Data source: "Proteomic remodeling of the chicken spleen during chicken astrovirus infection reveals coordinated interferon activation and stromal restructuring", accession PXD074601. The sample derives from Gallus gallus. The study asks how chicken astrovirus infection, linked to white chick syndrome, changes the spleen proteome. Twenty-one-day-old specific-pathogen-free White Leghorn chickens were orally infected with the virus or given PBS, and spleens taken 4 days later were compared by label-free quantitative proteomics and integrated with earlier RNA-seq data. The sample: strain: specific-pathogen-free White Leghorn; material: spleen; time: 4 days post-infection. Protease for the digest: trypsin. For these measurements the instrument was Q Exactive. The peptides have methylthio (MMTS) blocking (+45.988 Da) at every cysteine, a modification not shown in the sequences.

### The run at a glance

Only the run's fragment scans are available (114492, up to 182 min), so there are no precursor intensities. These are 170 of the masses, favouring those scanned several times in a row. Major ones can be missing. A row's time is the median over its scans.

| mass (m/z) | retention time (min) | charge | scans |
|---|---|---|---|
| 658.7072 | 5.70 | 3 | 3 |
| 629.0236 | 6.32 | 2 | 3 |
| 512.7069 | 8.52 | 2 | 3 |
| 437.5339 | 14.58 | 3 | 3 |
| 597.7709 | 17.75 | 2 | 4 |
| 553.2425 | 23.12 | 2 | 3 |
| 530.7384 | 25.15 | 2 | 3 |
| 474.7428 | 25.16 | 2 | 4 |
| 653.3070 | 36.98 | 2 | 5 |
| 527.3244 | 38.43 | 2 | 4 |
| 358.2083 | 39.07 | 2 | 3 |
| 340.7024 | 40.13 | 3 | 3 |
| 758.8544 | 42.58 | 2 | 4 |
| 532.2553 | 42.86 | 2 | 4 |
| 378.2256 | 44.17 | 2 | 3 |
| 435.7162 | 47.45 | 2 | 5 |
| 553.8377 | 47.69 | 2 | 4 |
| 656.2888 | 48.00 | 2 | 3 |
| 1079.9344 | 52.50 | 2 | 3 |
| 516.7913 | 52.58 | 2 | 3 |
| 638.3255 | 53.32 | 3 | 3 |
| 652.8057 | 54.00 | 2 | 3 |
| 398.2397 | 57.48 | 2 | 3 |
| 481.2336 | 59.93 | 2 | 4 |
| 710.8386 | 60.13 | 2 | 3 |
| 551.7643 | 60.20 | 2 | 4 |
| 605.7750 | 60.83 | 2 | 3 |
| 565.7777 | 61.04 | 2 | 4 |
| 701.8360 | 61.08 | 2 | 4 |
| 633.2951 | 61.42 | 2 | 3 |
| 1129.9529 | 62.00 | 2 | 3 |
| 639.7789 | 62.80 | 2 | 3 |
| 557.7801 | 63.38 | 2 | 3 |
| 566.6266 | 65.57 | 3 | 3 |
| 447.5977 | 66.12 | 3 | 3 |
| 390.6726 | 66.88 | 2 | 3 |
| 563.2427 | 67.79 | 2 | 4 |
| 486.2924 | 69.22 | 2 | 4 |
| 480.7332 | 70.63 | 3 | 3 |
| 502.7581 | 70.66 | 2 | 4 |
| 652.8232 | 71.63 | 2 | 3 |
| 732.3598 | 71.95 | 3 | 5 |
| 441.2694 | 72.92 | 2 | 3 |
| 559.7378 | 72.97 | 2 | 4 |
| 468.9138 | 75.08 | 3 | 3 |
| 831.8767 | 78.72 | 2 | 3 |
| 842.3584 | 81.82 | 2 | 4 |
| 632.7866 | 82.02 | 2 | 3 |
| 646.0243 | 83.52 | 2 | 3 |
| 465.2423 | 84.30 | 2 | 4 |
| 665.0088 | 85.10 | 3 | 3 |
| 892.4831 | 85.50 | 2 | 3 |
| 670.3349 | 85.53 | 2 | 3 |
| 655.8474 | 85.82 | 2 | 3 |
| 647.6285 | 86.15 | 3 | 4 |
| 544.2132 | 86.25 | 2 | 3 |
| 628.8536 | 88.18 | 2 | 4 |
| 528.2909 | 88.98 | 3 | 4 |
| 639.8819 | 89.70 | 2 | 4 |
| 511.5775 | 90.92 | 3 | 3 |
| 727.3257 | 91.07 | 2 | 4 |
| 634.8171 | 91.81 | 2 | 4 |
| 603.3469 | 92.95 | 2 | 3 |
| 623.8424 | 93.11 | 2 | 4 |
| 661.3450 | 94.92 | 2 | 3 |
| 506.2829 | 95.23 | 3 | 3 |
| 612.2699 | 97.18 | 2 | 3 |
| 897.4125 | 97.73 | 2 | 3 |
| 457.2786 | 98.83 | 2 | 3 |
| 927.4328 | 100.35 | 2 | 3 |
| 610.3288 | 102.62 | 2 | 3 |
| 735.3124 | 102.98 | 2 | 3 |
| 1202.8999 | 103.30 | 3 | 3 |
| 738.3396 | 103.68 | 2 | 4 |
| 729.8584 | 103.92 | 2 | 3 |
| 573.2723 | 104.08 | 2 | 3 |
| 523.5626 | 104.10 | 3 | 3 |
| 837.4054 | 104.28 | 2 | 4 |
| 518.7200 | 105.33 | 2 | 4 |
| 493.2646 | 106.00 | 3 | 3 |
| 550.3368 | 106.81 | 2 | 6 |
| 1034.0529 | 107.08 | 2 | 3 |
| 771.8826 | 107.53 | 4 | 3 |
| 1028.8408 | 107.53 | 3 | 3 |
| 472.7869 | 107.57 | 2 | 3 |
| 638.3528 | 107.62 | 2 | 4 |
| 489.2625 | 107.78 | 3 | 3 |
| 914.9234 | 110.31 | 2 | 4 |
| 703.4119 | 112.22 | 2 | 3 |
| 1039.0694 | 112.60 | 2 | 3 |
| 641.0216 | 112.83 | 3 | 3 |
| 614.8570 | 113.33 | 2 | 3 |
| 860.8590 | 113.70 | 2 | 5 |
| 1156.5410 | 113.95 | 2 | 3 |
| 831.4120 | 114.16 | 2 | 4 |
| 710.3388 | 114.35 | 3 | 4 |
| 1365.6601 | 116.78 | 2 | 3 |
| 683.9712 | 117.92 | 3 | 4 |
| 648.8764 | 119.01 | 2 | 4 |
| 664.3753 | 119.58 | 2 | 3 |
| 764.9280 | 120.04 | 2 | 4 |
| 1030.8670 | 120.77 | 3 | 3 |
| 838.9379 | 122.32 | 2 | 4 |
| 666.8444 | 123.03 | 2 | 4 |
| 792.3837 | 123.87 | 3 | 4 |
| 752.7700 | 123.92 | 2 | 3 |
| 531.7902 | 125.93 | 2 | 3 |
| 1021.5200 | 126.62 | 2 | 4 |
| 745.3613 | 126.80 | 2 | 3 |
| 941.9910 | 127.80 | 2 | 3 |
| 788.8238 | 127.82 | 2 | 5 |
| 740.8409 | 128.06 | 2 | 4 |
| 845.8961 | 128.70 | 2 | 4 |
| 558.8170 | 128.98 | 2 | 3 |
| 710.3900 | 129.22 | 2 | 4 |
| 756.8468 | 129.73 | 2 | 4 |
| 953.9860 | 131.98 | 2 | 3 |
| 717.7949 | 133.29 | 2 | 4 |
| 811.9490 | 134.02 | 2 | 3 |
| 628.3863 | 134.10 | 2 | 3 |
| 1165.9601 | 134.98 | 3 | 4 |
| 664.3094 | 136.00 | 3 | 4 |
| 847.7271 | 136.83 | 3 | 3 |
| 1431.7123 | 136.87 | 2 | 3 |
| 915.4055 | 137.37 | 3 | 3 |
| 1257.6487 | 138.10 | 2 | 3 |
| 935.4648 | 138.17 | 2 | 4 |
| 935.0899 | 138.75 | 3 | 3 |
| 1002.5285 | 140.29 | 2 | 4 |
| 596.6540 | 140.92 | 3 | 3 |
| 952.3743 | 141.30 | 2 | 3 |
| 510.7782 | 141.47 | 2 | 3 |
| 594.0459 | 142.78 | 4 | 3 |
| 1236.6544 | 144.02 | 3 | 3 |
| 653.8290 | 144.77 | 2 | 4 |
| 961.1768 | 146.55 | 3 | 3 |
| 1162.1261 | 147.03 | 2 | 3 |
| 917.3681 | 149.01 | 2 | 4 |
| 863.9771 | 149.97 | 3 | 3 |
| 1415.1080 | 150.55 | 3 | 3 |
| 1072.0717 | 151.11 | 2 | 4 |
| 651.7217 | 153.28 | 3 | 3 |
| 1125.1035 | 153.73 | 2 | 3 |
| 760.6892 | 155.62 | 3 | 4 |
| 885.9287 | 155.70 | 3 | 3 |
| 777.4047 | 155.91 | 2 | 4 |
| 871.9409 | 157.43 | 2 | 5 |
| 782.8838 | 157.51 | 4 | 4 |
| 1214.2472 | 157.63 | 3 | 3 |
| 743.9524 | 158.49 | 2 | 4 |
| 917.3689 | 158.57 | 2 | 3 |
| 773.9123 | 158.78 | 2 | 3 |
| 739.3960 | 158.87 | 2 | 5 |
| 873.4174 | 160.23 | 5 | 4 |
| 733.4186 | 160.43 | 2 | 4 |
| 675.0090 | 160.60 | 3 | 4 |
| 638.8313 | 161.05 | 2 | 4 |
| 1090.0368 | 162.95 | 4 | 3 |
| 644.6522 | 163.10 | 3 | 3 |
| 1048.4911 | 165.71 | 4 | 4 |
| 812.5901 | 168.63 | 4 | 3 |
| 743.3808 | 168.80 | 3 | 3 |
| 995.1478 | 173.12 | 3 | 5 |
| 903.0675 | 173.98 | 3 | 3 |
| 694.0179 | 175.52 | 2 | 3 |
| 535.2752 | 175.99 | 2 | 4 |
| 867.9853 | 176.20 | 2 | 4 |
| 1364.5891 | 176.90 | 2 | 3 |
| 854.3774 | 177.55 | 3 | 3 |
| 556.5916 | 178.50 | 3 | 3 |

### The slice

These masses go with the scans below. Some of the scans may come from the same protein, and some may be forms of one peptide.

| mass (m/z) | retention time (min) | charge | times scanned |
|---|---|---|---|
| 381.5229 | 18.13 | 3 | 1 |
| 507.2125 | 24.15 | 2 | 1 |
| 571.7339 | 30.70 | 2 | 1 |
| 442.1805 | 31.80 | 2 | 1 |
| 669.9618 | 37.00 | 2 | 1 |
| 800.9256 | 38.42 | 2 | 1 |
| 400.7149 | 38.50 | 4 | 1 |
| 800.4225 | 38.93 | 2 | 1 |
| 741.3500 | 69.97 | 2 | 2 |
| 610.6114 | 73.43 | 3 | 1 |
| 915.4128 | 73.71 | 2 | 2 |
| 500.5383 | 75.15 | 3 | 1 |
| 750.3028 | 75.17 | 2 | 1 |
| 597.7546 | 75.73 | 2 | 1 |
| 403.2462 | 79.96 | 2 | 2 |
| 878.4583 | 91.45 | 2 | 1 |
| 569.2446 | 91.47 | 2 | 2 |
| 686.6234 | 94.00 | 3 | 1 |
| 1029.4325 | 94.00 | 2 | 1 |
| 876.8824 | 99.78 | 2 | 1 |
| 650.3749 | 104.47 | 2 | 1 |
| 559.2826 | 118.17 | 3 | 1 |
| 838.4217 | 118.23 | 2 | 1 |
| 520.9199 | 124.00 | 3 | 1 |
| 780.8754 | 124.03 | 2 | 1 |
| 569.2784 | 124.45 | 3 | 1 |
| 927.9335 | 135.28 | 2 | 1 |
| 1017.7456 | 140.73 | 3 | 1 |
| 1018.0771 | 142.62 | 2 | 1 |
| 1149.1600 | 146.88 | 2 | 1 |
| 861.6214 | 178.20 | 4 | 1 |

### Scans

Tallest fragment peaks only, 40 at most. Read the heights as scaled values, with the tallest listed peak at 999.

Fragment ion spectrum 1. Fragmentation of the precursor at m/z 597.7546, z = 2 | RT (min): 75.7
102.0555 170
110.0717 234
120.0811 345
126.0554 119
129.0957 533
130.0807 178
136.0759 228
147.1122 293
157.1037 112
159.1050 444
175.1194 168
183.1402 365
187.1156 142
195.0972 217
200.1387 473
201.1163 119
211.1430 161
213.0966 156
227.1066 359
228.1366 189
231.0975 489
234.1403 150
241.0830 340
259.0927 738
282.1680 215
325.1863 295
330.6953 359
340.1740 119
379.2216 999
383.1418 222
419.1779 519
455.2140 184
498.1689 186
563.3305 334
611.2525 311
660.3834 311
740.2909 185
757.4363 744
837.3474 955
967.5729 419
Fragment ions:
y1 147.11
y3 383.14
y4 498.17
y5 611.25
y6 740.29
y7 837.35
y7(2+) 419.18
b2 259.09
b4 455.21
b2-18 241.08
a1 102.06
a2 231.10
Candidate peptides:
- EEVPELDCSK: 99%
Probably mixed in: NLPLPPPPPPR/2 at m/z 597.85, with y1 175.12, b3 325.19, y5 563.33, y6 660.38, y7 757.44, y9 967.57

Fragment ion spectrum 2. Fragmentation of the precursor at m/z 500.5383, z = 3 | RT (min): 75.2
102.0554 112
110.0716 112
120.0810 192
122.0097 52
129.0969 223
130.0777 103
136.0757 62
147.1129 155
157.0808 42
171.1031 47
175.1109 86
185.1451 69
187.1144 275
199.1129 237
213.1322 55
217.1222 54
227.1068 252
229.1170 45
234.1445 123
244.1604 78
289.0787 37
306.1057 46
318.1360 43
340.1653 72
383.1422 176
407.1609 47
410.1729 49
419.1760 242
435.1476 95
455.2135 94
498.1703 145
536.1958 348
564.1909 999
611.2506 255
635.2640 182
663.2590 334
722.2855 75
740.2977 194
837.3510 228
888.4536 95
Compared with scan 1, the neutral mass is about 305.10 Da heavier. The peaks in common include scan 1's y1, y3, y4, y5, y6, y7 and y7(2+). Moved by the same mass: that scan's b2 to 564.19 (b4 here).
Fragment ions:
y1 147.11
y2 234.14
y3 383.14
y4 498.17
y5 611.25
y6 740.30
y7 837.35
y7(2+) 419.18
b2 306.11
b3 435.15
b4 564.19
b5 663.26
y6-18 722.29
y7-18(2+) 410.17
b2-17 289.08
a1 122.01
a4 536.20
a5 635.26
internal EV 229.12
internal EEVP 455.21
immonium E 102.06
Candidate peptides:
- CREEVPELDCSK: 99%

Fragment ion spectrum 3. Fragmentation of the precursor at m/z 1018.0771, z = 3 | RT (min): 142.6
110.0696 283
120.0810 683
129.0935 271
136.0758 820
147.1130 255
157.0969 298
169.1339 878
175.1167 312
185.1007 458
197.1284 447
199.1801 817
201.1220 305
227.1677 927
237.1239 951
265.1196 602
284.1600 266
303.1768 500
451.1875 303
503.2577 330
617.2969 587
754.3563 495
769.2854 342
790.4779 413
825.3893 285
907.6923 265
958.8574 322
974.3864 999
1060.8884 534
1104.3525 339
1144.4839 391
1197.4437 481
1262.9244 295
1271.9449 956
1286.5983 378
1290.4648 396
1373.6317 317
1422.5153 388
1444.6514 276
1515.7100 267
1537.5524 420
Fragment ions:
y1 175.12
y2 303.18
y4 503.26
y5 617.30
y6 754.36
y7 825.39
y8 974.39
y10 1144.48
y12 1422.52
y13 1537.55
y13(2+) 769.29
y16(2+) 958.86
y18(2+) 1060.89
y21(2+) 1197.44
y22(2+) 1271.94
y22-18(2+) 1262.92
a2 199.18
internal PV-28 169.13
internal PV 197.13
internal LS 201.12
internal SPV 284.16
immonium H 110.07
immonium F 120.08
immonium Y 136.08
Candidate peptides:
- ILSPVCGTDGFTYDN[Deamidated]ECGICAHNAEQR: 98%

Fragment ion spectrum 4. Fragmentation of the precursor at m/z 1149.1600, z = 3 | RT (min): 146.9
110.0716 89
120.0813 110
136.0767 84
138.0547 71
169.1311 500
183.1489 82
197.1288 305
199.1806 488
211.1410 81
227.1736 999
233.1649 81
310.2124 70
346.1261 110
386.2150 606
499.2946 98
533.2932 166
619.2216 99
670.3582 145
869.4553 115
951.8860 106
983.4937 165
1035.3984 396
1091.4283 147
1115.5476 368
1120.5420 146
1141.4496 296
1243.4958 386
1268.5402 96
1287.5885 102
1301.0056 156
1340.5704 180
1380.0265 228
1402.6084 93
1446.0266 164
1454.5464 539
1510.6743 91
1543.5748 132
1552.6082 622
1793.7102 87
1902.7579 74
Fragment ions:
y5 533.29
y6 670.36
y8 869.46
y9 983.49
y10 1120.54
y12 1340.57
y14 1510.67
y17 1902.76
y17(2+) 951.89
y20(2+) 1141.45
y22(2+) 1243.50
y23(2+) 1301.01
y25(2+) 1380.03
y26(2+) 1454.55
y28(2+) 1552.61
y28(3+) 1035.40
b2 227.17
y26-17(2+) 1446.03
y28-18(2+) 1543.57
a2 199.18
internal PV-28 169.13
internal LP-28 183.15
internal PV 197.13
internal LP 211.14
internal LPV 310.21
internal PVC 346.13
internal PVCGTD 619.22
immonium H 110.07
immonium F 120.08
immonium Y 136.08
Candidate peptides:
- ILLPVCGTDGFTYDNECGICAHNAQHGTEVK isolated at M+2: 99%

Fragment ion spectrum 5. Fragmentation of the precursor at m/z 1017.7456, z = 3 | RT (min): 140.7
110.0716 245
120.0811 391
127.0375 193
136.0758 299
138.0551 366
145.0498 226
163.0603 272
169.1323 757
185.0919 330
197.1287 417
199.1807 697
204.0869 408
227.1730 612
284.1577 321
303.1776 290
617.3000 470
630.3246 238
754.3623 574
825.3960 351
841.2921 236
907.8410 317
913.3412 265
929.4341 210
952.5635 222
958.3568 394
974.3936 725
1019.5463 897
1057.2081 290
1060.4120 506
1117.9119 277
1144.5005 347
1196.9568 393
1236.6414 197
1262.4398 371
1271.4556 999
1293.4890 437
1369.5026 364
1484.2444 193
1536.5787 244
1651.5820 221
Relative to scan 3, this peptide measures about 0.99 Da lighter. Shared peaks include scan 3's y2, y5, y6, y7, y8 and y10. Shifted by that mass, divided by the ion's charge: scan 3's y13 to 1536.58, y16(2+) to 958.36, y18(2+) to 1060.41, y21(2+) to 1196.96, y22(2+) to 1271.46.
Fragment ions:
y2 303.18
y5 617.30
y6 754.36
y7 825.40
y8 974.39
y10 1144.50
y11 1293.49
y13 1536.58
y15(2+) 907.84
y16(2+) 958.36
y18(2+) 1060.41
y19(2+) 1117.91
y21(2+) 1196.96
y22(2+) 1271.46
y24(2+) 1369.50
y24(3+) 913.34
b2 227.17
y22-18(2+) 1262.44
a2 199.18
internal PV-28 169.13
internal SP 185.09
internal PV 197.13
internal SPV 284.16
immonium H 110.07
immonium F 120.08
immonium Y 136.08
Candidate peptides:
- ILSPVCGTDGFTYDNECGICAHNAEQR: 99%

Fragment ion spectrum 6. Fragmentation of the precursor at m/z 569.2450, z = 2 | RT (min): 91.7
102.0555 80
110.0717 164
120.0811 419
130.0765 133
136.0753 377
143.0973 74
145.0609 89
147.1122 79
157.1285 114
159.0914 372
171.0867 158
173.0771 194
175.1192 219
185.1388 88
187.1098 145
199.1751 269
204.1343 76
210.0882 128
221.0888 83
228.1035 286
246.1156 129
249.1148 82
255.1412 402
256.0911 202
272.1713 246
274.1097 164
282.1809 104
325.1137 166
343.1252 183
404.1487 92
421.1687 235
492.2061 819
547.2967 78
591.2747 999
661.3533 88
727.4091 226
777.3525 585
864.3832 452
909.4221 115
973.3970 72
Fragment ions:
y1 175.12
y2 272.17
y3 421.17
y4 492.21
y5 591.27
y6 777.35
y7 864.38
b3-18 256.09
b4-18 343.13
a2 145.06
immonium W 159.09
Candidate peptides:
- DGTSWVACPR: 99%

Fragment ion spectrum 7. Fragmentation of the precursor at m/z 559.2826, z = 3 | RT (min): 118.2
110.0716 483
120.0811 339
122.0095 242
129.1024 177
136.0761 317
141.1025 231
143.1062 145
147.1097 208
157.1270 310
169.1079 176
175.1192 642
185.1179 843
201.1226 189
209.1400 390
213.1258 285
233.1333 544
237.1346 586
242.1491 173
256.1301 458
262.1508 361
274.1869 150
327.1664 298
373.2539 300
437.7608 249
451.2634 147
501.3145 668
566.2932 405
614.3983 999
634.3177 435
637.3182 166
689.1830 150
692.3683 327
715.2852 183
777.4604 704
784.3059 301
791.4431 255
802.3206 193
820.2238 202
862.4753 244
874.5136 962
Fragment ions:
y1 175.12
y2 274.19
y3 373.25
y4 501.31
y5 614.40
y6 777.46
y7 874.51
y7(2+) 437.76
b2 237.13
b4 451.26
b5 566.29
b6 715.29
b7 802.32
b7-18 784.31
a2 209.14
internal VT 201.12
internal LQ 242.15
immonium H 110.07
immonium Y 136.08
Candidate peptides:
- HVTIDCSPYLQVVR: 99%

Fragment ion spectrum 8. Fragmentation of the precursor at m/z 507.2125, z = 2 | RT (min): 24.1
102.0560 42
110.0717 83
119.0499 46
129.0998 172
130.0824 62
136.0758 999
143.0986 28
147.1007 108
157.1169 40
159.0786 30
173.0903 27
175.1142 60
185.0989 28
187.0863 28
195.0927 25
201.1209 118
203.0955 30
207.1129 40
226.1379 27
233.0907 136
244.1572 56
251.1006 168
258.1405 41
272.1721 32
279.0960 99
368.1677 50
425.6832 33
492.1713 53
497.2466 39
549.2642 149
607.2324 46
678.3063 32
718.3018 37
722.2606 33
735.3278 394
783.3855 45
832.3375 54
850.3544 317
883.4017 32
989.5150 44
Fragment ions:
y4 549.26
y5 678.31
y6 735.33
y6(2+) 368.17
y7 850.35
y7(2+) 425.68
b2 279.10
y6-17 718.30
y7-18 832.34
a2 251.10
internal GECR 492.17
immonium E 102.06
immonium Y 136.08
Candidate peptides:
- YDGECRPK: 98%

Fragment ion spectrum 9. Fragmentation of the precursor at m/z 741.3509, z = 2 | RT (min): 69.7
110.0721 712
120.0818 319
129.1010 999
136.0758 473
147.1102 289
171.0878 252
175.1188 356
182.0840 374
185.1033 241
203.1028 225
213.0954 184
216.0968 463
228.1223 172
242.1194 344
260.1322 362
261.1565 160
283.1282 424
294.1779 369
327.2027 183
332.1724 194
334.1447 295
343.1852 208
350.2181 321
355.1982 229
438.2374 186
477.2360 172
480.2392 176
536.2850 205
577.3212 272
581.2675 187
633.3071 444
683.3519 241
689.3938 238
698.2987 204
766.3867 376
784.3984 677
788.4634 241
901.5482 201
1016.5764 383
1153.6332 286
Fragment ions:
y1 182.08
y2 283.13
y7 698.30
b3 350.22
b5 536.29
b6 683.35
b7 784.40
b7-18 766.39
immonium H 110.07
immonium F 120.08
immonium Y 136.08
Candidate peptides:
- LVHADFTPSSGSTY: 90%

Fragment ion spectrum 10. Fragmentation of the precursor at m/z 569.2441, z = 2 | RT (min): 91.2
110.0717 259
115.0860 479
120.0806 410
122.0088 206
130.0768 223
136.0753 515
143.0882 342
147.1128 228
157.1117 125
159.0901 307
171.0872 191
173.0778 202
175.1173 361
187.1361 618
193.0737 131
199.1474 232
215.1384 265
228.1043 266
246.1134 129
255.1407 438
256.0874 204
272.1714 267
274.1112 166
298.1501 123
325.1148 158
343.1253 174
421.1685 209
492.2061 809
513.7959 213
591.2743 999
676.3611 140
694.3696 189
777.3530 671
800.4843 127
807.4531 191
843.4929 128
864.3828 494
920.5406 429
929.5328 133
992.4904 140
Same precursor as scan 6. The peaks in common include scan 6's y1, y2, y3, y4, y5, y6 and y7.
Fragment ions:
y1 175.12
y2 272.17
y3 421.17
y4 492.21
y5 591.27
y6 777.35
y7 864.38
b4-18 343.13
immonium W 159.09
Candidate peptides:
- DGTSWVACPR: 99%

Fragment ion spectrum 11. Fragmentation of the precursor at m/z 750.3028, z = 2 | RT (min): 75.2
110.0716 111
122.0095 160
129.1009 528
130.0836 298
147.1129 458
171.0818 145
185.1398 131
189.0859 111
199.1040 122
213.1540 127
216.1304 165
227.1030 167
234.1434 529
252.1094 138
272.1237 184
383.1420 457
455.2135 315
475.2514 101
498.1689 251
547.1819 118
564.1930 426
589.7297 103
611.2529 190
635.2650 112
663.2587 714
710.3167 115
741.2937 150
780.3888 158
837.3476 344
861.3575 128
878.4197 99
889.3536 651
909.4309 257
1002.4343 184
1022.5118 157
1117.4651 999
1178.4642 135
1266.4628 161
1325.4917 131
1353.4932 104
Same neutral mass as scan 2, at another charge and at about the same time. The peaks in common include scan 2's b4, b5, y1, y2, y3, y4, y5 and y7.
Fragment ions:
y1 147.11
y2 234.14
y3 383.14
y4 498.17
y5 611.25
y7 837.35
b4 564.19
b5 663.26
b7 889.35
b8 1002.43
b9 1117.47
b10 1266.46
b11 1353.49
y1-18 129.10
a1 122.01
a5 635.27
a7 861.36
a11 1325.49
precursor-18(2+) 741.29
internal PE 227.10
internal EEVP 455.21
Candidate peptides:
- CREEVPELDCSK: 99%

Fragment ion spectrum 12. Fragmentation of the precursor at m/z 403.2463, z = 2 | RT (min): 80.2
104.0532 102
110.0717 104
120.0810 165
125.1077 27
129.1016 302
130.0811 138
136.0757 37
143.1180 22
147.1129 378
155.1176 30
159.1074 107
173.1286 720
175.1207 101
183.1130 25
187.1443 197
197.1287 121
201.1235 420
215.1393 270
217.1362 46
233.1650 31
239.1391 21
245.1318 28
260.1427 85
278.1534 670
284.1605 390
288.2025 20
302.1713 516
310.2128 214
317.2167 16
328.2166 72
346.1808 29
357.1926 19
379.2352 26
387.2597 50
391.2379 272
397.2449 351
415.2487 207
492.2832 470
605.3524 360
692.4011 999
Fragment ions:
y1 147.11
y2 278.15
y3 391.24
y4 492.28
y6 692.40
b2 201.12
y1-18 129.10
y2-18 260.14
b2-18 183.11
b4-18 397.24
a2 173.13
internal IT-28 187.14
internal IT-18 197.13
internal IT 215.14
internal LM-28 217.14
internal LM 245.13
internal SIT-18 284.16
internal SIT 302.17
internal TLM 346.18
immonium M 104.05
Candidate peptides:
- ISITLMK: 99%

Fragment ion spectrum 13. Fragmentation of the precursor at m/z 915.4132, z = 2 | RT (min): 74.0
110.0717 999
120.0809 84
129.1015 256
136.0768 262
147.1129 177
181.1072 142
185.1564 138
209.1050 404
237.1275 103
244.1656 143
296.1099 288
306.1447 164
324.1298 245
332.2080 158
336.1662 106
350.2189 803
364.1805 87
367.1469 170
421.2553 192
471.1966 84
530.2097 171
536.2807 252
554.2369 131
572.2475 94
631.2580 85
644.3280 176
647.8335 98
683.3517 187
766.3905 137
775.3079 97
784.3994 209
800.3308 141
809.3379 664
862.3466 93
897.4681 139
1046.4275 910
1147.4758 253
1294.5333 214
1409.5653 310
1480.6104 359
Compared with scan 9, the neutral mass is about 348.12 Da heavier. The peaks in common include scan 9's b3, b5, b6 and b7. Shifted by that mass: that scan's y1 to 530.21 (y4 here), y2 to 631.26 (y5 here), y7 to 1046.43 (y10 here).
Fragment ions:
y1 147.11
y2 296.11
y3 367.15
y4 530.21
y5 631.26
y7 775.31
y8 862.35
y10 1046.43
y11 1147.48
y12 1294.53
y13 1409.57
y14 1480.61
y15(2+) 809.34
b3 350.22
b4 421.26
b5 536.28
b6 683.35
b7 784.40
y1-18 129.10
y15-18(2+) 800.33
b3-18 332.21
b7-18 766.39
internal HA-28 181.11
internal HA 209.11
internal HAD 324.13
internal HADF 471.20
immonium H 110.07
immonium F 120.08
immonium Y 136.08
Candidate peptides:
- LVHADFTPSSGSTYACK: 99%

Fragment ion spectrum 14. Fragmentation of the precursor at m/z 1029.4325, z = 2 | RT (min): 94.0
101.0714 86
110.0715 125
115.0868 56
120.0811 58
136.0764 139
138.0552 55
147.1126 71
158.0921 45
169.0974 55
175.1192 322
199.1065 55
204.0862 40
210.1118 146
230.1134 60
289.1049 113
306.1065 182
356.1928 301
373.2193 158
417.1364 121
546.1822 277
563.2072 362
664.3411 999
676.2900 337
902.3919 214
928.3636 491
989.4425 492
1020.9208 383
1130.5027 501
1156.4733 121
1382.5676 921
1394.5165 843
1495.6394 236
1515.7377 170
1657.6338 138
Fragment ions:
y1 175.12
y3 373.22
y5 664.34
y7 928.36
y9 1156.47
y11 1382.57
y12 1495.64
b2 306.11
b4 563.21
b5 676.29
b7 902.39
b9 1130.50
b11 1394.52
y1-17 158.09
y3-17 356.19
b3-17 417.14
b4-17 546.18
precursor-17(2+) 1020.92
internal PT 199.11
immonium Q 101.07
immonium Y 136.08
Candidate peptides:
- CRQEIPEIDCDQYPTR: 99%

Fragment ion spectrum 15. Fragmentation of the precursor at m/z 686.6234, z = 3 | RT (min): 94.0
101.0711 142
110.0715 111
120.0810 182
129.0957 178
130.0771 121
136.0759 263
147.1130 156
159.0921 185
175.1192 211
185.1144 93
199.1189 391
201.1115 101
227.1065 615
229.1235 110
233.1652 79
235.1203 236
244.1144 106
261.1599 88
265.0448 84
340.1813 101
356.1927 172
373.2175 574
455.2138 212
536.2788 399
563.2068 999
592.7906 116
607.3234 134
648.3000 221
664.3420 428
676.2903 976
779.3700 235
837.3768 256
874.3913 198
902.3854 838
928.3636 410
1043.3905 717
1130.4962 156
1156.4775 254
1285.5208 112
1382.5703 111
Same neutral mass as scan 14, at another charge and at about the same time. The peaks in common include scan 14's b7, b9, y1, y3, y5, y7, y9 and y11.
Fragment ions:
y1 175.12
y3 373.22
y4 536.28
y5 664.34
y6 779.37
y7 928.36
y8 1043.39
y9 1156.48
y10 1285.52
y11 1382.57
b4 563.21
b5 676.29
b7 902.39
b9 1130.50
y3-17 356.19
a5 648.30
a7 874.39
internal PEID 455.21
immonium Q 101.07
immonium Y 136.08
Candidate peptides:
- CRQEIPEIDCDQYPTR: 99%

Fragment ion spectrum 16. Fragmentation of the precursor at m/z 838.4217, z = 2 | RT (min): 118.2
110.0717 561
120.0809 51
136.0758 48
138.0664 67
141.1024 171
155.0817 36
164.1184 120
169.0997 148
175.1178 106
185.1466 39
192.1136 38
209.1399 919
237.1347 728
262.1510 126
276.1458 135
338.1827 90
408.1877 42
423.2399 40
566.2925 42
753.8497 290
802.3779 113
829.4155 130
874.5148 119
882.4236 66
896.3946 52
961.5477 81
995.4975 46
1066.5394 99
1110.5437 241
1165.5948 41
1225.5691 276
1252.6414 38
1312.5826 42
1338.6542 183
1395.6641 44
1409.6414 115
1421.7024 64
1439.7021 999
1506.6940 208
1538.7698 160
The same neutral mass as scan 7, at another charge and at about the same time. Shared peaks include that scan's b2, b5, y1 and y7.
Fragment ions:
y1 175.12
y7 874.51
y8 961.55
y9 1110.54
y10 1225.57
y11 1338.65
y12 1439.70
y13 1538.77
b2 237.13
b3 338.18
b5 566.29
y12-18 1421.70
a2 209.14
precursor-18(2+) 829.42
immonium H 110.07
immonium Y 136.08
Candidate peptides:
- HVTIDCSPYLQVVR: 99%
Probably mixed in: APPPSLTDCIGTVDSR/2 at m/z 837.89, with y2 262.15, y8 896.39, y12 1312.58, y13 1409.64, y14 1506.69

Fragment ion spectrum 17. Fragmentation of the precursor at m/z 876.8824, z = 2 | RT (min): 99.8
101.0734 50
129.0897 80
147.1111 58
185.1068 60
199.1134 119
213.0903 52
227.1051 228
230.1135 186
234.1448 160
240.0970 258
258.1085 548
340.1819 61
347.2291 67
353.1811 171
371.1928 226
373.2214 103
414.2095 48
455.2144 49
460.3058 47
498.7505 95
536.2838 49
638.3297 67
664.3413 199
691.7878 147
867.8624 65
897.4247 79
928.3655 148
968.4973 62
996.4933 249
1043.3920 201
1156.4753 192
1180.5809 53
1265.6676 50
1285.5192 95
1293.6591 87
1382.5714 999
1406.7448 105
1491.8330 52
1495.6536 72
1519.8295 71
Relative to scan 15, this peptide measures about 305.10 Da lighter. Shared peaks include that scan's y3, y4, y5, y7, y8, y9, y10 and y11. Moved by the same mass: scan 15's b4 to 258.11 (b2 here), b5 to 371.19 (b3 here).
Fragment ions:
y3 373.22
y4 536.28
y5 664.34
y7 928.37
y8 1043.39
y9 1156.48
y10 1285.52
y11 1382.57
y11(2+) 691.79
y12 1495.65
b2 258.11
b3 371.19
b2-18 240.10
b3-18 353.18
a2 230.11
internal PEID 455.21
Candidate peptides:
- QEIPEIDCDQYPTR: 99%
Probably mixed in: AGERPPSAMVPSILISK/2 at m/z 876.99, with y1 147.11, y2 234.14, y3 347.23, b4 414.21, b9 897.42, b10 996.49, b12 1180.58, b13 1293.66, b14 1406.74, b15 1519.83

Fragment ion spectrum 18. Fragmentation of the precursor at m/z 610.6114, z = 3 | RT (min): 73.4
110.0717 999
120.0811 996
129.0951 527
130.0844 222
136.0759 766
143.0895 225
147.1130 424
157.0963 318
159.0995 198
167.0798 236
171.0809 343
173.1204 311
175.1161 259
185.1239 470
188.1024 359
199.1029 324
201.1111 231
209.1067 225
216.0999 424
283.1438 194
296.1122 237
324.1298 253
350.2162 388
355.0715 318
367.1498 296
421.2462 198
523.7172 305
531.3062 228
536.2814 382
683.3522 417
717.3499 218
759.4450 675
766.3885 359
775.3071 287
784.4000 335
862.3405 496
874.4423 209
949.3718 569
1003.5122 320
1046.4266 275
The same neutral mass as scan 13, in a different charge state. Shared peaks include scan 13's b6, b7, y1, y2, y3, y7, y8 and y10.
Fragment ions:
y1 147.11
y2 296.11
y3 367.15
y7 775.31
y8 862.34
y9 949.37
y10 1046.43
y10(2+) 523.72
b3 350.22
b5 536.28
b6 683.35
b7 784.40
y1-17 130.08
b7-18 766.39
internal HAD 324.13
immonium H 110.07
immonium F 120.08
immonium Y 136.08
Candidate peptides:
- LVHADFTPSSGSTYACK: 99%

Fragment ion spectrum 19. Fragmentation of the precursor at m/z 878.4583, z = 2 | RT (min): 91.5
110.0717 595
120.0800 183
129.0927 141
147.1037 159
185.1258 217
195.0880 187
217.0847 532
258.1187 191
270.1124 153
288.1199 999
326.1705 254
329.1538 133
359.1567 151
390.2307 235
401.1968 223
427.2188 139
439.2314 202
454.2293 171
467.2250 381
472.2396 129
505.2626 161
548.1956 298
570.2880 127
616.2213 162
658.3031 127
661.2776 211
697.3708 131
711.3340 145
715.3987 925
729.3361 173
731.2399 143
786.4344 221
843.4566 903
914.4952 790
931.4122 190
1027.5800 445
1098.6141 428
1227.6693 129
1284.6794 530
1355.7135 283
Fragment ions:
y4 390.23
y5 505.26
y7 715.40
y8 786.43
y9 843.46
y10 914.50
y11 1027.58
y12 1098.61
y13 1227.67
y14 1284.68
y15 1355.71
b2 217.08
b3 288.12
b5 472.24
b7 658.30
b8 729.34
b3-18 270.11
b5-18 454.23
b8-18 711.33
internal PLD 326.17
internal DTAA 359.16
internal PLDT 427.22
Candidate peptides:
- SEALAGEALAGAPLDTAAK: 99%

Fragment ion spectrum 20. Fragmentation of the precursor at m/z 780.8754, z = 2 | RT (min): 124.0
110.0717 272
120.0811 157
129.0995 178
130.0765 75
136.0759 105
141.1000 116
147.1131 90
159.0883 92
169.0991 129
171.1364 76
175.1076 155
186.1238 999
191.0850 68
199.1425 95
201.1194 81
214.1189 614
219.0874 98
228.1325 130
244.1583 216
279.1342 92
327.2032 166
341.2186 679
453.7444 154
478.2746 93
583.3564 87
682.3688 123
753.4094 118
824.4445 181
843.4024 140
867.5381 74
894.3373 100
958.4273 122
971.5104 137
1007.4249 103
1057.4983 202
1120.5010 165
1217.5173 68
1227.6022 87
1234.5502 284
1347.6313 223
Fragment ions:
y1 147.11
y3 341.22
y4 478.27
y6 682.37
y7 753.41
y8 824.44
y9 971.51
y10 1120.50
y11 1234.55
y12 1347.63
b2 214.12
b3 327.20
y11-17 1217.52
a2 186.12
internal LN 228.13
immonium H 110.07
immonium F 120.08
Candidate peptides:
- NVLNCFAAGFHPPK: 99%

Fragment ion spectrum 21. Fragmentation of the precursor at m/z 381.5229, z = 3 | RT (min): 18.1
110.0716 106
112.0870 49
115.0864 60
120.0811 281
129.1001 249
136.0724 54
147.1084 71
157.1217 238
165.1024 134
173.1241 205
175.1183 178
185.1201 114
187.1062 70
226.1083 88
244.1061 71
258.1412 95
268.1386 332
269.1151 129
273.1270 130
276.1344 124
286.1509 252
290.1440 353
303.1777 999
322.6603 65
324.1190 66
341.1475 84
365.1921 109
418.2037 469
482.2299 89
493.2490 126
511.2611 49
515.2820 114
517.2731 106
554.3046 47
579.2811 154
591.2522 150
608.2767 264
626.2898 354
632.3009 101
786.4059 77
Fragment ions:
y1 175.12
y2 303.18
y3 418.20
y4 517.27
y5 632.30
b2 286.15
b4 511.26
b5 626.29
b2-18 268.14
b3-18 365.19
b4-18 493.25
b5-18 608.28
internal PQD 341.15
immonium R-17 112.09
Candidate peptides:
- ERPQDVDQR: 99%

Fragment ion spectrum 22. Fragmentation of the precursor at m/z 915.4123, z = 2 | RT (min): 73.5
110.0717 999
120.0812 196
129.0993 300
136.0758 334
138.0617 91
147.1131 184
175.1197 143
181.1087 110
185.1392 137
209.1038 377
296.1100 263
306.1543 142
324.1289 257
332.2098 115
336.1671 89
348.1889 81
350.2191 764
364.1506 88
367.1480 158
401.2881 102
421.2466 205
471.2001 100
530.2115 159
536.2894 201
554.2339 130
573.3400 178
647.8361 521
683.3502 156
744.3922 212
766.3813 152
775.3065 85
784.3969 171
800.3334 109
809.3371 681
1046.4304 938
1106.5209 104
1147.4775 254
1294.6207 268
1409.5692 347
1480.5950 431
Same precursor as scan 13. The peaks in common include that scan's y3, y4, y7, y10, y11, y13, y14 and y15(2+).
Fragment ions:
y1 147.11
y2 296.11
y3 367.15
y4 530.21
y7 775.31
y10 1046.43
y11 1147.48
y13 1409.57
y14 1480.60
y15(2+) 809.34
b3 350.22
b5 536.29
b6 683.35
b7 784.40
y15-18(2+) 800.33
b3-18 332.21
b7-18 766.38
internal HA-28 181.11
internal HA 209.10
internal HAD 324.13
internal DFT 364.15
internal HADF 471.20
immonium H 110.07
immonium F 120.08
immonium Y 136.08
Candidate peptides:
- LVHADFTPSSGSTYACK: 99%

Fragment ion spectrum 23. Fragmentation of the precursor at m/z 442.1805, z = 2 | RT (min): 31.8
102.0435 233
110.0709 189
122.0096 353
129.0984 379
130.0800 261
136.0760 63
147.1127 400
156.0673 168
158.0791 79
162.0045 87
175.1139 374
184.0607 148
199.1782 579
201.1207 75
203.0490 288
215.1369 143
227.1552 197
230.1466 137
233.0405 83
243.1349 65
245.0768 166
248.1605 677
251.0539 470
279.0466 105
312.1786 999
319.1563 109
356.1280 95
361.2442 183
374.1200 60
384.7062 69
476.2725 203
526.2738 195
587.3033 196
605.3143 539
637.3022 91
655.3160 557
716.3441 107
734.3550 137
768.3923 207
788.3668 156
Fragment ions:
y1 147.11
y2 248.16
y3 361.24
y4 476.27
y5 605.31
y6 734.36
b2 279.05
y2-18 230.15
y5-18 587.30
y6-18 716.34
a1 122.01
a2 251.05
internal EED 374.12
Candidate peptides:
- CEEDITK: 99%

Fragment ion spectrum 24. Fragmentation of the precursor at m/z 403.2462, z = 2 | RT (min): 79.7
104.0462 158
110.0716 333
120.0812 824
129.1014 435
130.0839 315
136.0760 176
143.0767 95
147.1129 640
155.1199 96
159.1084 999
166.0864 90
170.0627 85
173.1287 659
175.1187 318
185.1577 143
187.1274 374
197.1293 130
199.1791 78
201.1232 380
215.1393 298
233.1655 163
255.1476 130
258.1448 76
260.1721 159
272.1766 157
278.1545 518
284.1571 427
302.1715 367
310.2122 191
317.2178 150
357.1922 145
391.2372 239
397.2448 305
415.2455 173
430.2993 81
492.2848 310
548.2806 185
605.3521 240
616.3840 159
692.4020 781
The same precursor as scan 12. Recurring here: that scan's b2, y1, y2, y3, y4 and y6.
Fragment ions:
y1 147.11
y2 278.15
y3 391.24
y4 492.28
y6 692.40
b2 201.12
y1-18 129.10
y1-17 130.08
b4-18 397.24
a2 173.13
internal SIT 302.17
Candidate peptides:
- ISITLMK: 99%

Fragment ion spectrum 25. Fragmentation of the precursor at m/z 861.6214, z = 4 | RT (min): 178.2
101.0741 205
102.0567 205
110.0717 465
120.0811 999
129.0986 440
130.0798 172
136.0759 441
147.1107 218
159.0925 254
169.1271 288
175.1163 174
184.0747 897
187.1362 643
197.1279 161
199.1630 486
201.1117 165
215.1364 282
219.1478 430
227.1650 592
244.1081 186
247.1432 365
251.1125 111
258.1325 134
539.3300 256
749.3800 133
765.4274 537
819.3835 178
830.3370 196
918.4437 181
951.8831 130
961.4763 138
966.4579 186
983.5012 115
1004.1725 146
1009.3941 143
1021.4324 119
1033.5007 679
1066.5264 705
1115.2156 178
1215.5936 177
Fragment ions:
y1 147.11
y15(2+) 830.34
y17(2+) 951.88
y18(2+) 1009.39
y9-17 966.46
immonium H 110.07
immonium F 120.08
immonium Y 136.08
Candidate peptides:
- ILLPVCGTDGFTYDNECGICAHNAQHGTEVK: 60%

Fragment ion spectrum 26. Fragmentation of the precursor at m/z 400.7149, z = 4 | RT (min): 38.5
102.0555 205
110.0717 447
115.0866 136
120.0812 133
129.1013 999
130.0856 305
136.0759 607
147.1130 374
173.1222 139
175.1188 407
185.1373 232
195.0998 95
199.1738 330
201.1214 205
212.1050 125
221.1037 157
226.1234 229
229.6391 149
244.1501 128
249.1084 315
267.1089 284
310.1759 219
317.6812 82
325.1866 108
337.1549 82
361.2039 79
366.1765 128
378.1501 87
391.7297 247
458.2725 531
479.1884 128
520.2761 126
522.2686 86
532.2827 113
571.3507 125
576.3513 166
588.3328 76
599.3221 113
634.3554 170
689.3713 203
Fragment ions:
y1 147.11
y2 310.18
y5 634.36
y5(2+) 317.68
b3 366.18
y1-18 129.10
y1-17 130.09
y4-17 520.28
a2 201.12
internal PQV 325.19
immonium E 102.06
immonium H 110.07
immonium Y 136.08
Candidate peptides:
- VEHETLKEPQVYK: 90%

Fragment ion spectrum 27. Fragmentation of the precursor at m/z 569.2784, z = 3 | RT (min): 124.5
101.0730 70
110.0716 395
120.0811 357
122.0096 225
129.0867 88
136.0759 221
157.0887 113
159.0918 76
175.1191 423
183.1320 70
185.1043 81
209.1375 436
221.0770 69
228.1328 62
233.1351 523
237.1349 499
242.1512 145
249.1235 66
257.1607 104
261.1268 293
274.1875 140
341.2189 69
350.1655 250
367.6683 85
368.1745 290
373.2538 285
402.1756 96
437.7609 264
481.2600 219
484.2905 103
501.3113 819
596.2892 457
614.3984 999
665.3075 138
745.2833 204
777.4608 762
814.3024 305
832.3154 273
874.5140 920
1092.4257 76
Fragment ions:
y1 175.12
y2 274.19
y3 373.25
y4 501.31
y5 614.40
y6 777.46
y7 874.51
y7(2+) 437.76
b2 237.13
b3 368.17
b4 481.26
b5 596.29
b6 745.28
b7 832.32
b9 1092.43
y2-17 257.16
y4-17 484.29
b3-18 350.17
b7-18 814.30
a2 209.14
internal QV 228.13
internal LQ 242.15
internal LQV 341.22
immonium H 110.07
immonium Y 136.08
Candidate peptides:
- HVMIDCSPYLQVVR: 99%

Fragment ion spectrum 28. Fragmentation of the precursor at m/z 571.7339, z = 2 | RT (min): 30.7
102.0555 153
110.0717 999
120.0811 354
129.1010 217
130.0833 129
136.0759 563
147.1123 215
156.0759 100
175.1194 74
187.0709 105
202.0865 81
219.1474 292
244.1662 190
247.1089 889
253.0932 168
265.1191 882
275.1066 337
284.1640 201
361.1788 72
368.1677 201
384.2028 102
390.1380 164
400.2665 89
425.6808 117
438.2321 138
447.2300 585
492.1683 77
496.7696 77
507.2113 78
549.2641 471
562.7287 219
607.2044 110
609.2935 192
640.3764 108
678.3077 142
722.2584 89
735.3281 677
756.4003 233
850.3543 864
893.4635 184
Against scan 8, this peptide measures about 129.04 Da heavier. The peaks in common include scan 8's y4, y5, y6, y6(2+), y7 and y7(2+).
Fragment ions:
y1 147.11
y2 244.17
y3 400.27
y4 549.26
y5 678.31
y6 735.33
y6(2+) 368.17
y7 850.35
y7(2+) 425.68
y8(2+) 507.21
y1-18 129.10
a1 102.06
a2 265.12
precursor-18(2+) 562.73
internal GE 187.07
internal GECR 492.17
immonium Y 136.08
Candidate peptides:
- EYDGECRPK: 99%

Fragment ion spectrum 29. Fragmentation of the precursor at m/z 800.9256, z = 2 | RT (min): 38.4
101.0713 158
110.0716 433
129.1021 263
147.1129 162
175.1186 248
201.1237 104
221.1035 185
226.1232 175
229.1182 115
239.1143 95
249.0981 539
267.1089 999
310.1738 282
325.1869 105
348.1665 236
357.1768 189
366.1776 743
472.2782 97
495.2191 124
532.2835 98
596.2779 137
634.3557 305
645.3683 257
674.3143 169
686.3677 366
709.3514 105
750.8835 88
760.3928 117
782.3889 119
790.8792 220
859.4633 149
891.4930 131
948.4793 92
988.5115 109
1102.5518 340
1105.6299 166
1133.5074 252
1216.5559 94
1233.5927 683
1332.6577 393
Fragment ions:
y1 147.11
y2 310.17
y5 634.36
y7 891.49
y9 1105.63
y11(2+) 686.37
y12(2+) 750.88
b2 229.12
b3 366.18
b4 495.22
b6 709.35
y1-18 129.10
b3-18 348.17
b8-18 948.48
a2 201.12
internal PQV 325.19
internal ETLK 472.28
immonium Q 101.07
immonium H 110.07
Candidate peptides:
- VEHETLKEPQVYK isolated at M+1: 99%

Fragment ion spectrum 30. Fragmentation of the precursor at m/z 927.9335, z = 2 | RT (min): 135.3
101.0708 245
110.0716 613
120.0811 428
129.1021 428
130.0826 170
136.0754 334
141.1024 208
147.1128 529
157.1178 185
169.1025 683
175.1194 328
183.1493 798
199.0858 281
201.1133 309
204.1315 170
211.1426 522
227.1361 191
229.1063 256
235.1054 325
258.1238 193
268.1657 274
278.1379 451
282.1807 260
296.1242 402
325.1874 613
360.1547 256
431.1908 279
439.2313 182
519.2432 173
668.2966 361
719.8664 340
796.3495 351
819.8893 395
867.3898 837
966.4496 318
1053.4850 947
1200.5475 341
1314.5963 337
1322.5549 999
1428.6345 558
Fragment ions:
y1 147.11
y5 668.30
y6 796.35
y7 867.39
y8 966.45
y9 1053.49
y10 1200.55
y11 1314.60
y12 1428.63
y14(2+) 819.89
y1-18 129.10
b3-18 296.12
internal PLN 325.19
internal PLNN 439.23
immonium Q 101.07
immonium F 120.08
Candidate peptides:
- ESPLNNFSVAQCQLMK: 99%

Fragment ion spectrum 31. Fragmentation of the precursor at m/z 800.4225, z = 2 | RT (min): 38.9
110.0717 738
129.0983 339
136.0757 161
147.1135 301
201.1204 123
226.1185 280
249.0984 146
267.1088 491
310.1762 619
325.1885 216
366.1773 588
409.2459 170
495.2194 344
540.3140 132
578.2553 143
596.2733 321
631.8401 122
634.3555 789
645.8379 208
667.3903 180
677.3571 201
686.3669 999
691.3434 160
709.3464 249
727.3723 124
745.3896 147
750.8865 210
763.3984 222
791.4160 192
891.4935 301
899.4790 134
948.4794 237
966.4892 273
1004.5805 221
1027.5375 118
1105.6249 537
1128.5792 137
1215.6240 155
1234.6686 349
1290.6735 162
Same neutral mass as scan 26, in a different charge state and at about the same time. Recurring here: scan 26's b3, y1, y2 and y5.
Fragment ions:
y1 147.11
y2 310.18
y3 409.25
y5 634.36
y6 763.40
y7 891.49
y8 1004.58
y9 1105.62
y10 1234.67
y11(2+) 686.37
y12(2+) 750.89
b3 366.18
b4 495.22
b5 596.27
b6 709.35
b8 966.49
b11 1290.67
b11(2+) 645.84
b12(2+) 727.37
y6-18 745.39
y11-18(2+) 677.36
b5-18 578.26
b6-18 691.34
b8-18 948.48
a2 201.12
precursor-18(2+) 791.42
internal PQ 226.12
internal EH-18 249.10
internal EH 267.11
internal PQV 325.19
immonium H 110.07
immonium Y 136.08
Candidate peptides:
- VEHETLKEPQVYK: 99%

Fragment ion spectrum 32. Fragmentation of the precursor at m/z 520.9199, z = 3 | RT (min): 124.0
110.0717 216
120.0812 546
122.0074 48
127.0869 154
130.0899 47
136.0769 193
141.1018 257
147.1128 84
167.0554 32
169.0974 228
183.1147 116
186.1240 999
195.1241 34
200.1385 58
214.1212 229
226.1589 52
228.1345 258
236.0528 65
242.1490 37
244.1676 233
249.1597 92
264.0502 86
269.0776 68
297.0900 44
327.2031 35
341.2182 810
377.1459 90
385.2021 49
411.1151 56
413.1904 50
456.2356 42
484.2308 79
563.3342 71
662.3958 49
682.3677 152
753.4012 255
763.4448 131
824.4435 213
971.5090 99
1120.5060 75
The same neutral mass as scan 20, in a different charge state and at about the same time. Shared peaks include that scan's b3, y1, y3, y6, y7, y8, y9 and y10.
Fragment ions:
y1 147.11
y2 244.17
y3 341.22
y6 682.37
y7 753.40
y8 824.44
y9 971.51
y10 1120.51
b2 214.12
b3 327.20
a2 186.12
internal LN-28 200.14
internal LN 228.13
internal NCF 411.12
internal AGFH 413.19
immonium H 110.07
immonium F 120.08
Candidate peptides:
- NVLNCFAAGFHPPK: 99%

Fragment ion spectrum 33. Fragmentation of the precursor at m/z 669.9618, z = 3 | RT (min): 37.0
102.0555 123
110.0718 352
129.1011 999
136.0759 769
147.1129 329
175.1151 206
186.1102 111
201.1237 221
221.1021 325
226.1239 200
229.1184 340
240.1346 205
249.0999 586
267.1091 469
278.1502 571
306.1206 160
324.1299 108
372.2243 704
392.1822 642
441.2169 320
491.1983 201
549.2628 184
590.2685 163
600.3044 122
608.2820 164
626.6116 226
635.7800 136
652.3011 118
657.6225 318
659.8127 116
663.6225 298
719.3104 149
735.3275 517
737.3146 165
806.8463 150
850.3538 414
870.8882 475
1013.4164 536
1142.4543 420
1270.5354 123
Fragment ions:
y1 147.11
y4 549.26
y6 735.33
y7 850.35
y8 1013.42
y9 1142.45
y10(2+) 635.78
y13(2+) 806.85
y15(2+) 870.89
y16(3+) 626.61
b2 267.11
b3 324.13
b6 608.28
b7 737.31
y1-18 129.10
b2-18 249.10
b3-18 306.12
b5-18 491.20
b6-18 590.27
b7-18 719.31
a1 102.06
precursor-18(3+) 663.62
internal VE-28 201.12
internal VE 229.12
immonium H 110.07
immonium Y 136.08
Candidate peptides:
- EHGANVEKEYDGECRPK isolated at M+1: 99%

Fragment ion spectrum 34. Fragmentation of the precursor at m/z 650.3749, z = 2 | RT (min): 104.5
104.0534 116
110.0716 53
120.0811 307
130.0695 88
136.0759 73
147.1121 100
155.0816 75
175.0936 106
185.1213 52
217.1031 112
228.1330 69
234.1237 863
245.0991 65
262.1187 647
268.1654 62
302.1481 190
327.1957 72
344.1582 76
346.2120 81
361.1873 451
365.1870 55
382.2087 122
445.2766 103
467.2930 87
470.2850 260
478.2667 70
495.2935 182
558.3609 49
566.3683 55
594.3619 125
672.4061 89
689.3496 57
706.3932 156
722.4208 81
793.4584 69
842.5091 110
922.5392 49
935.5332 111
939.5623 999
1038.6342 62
Fragment ions:
y1 147.11
y3 346.21
y4 445.28
y5 558.36
y6 672.41
y8 842.51
y9 939.56
y9(2+) 470.29
y10 1038.63
b2 262.12
b3 361.19
y9-17 922.54
b3-17 344.16
a2 234.12
internal PG 155.08
internal IN 228.13
internal PGI 268.17
internal PGIN 382.21
internal PGINL 495.29
internal PGINLV 594.36
immonium F 120.08
Candidate peptides:
- NFVPGINLVQAK: 99%

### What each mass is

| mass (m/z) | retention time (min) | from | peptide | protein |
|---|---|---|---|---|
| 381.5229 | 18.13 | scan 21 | ERPQDVDQR | AKT1 |
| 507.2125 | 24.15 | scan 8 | YDGECRPK | SPINK5 |
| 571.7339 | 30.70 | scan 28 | EYDGECRPK | SPINK5 |
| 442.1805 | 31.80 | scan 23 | CEEDITK | SPINK5 |
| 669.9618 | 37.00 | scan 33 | EHGANVEKEYDGECRPK isolated at M+1 | SPINK5 |
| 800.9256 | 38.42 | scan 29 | VEHETLKEPQVYK isolated at M+1 | B2M |
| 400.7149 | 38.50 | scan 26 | VEHETLKEPQVYK | B2M |
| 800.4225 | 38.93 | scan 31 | VEHETLKEPQVYK | B2M |
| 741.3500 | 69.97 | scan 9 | LVHADFTPSSGSTY | B2M |
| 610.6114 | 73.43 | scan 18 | LVHADFTPSSGSTYACK | B2M |
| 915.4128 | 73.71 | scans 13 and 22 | LVHADFTPSSGSTYACK | B2M |
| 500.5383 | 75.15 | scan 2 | CREEVPELDCSK | SPINK5 |
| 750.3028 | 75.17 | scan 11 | CREEVPELDCSK | SPINK5 |
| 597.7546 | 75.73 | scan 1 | EEVPELDCSK | SPINK5 |
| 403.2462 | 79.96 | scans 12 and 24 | ISITLMK | B2M |
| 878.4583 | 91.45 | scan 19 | SEALAGEALAGAPLDTAAK | MRPL12 |
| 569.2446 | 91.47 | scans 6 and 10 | DGTSWVACPR | SPINK5 |
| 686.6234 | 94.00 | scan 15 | CRQEIPEIDCDQYPTR | SPINK5 |
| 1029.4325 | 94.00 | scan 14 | CRQEIPEIDCDQYPTR | SPINK5 |
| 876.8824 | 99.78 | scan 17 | QEIPEIDCDQYPTR | SPINK5 |
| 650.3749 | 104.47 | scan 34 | NFVPGINLVQAK | MRPL12 |
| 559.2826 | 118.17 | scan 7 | HVTIDCSPYLQVVR | SPINK5 |
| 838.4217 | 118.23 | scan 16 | HVTIDCSPYLQVVR | SPINK5 |
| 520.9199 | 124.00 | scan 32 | NVLNCFAAGFHPPK | B2M |
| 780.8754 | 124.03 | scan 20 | NVLNCFAAGFHPPK | B2M |
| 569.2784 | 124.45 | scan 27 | HVMIDCSPYLQVVR | a variant or close relative of SPINK5 |
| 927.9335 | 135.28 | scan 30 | ESPLNNFSVAQCQLMK | AKT1 |
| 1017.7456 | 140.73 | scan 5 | ILSPVCGTDGFTYDNECGICAHNAEQR | SPINK5 |
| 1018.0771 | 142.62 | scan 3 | ILSPVCGTDGFTYDN[Deamidated]ECGICAHNAEQR | SPINK5 |
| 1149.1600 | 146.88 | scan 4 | ILLPVCGTDGFTYDNECGICAHNAQHGTEVK isolated at M+2 | SPINK5 |
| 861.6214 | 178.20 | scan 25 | ILLPVCGTDGFTYDNECGICAHNAQHGTEVK (uncertain) | SPINK5, if the peptide is right |

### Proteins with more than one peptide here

- Scans 1, 2, 3, 4, 5, 6, 7, 8, 10, 11, 14, 15, 16, 17, 23, 27, 28 and 33: 13 peptides of Ovoinhibitor (SPINK5, P10184) or of its close relatives. Scan 25 may belong here too.
- Scans 9, 12, 13, 18, 20, 22, 24, 26, 29, 31 and 32: 5 peptides of Beta-2-microglobulin (B2M, P21611). These scans cover residues 41-61 and 85-114 of its 119 residues.
- Scans 19 and 34: 2 peptides of Large ribosomal subunit protein bL12m (MRPL12, A0A8V1ALS2). These scans cover residues 40-58 and 149-160 of its 196 residues.
- Scans 21 and 30: 2 peptides of RAC-alpha serine/threonine-protein kinase (AKT1, A0A8V0Z0D0). These scans cover residues 78-102 of its 518 residues.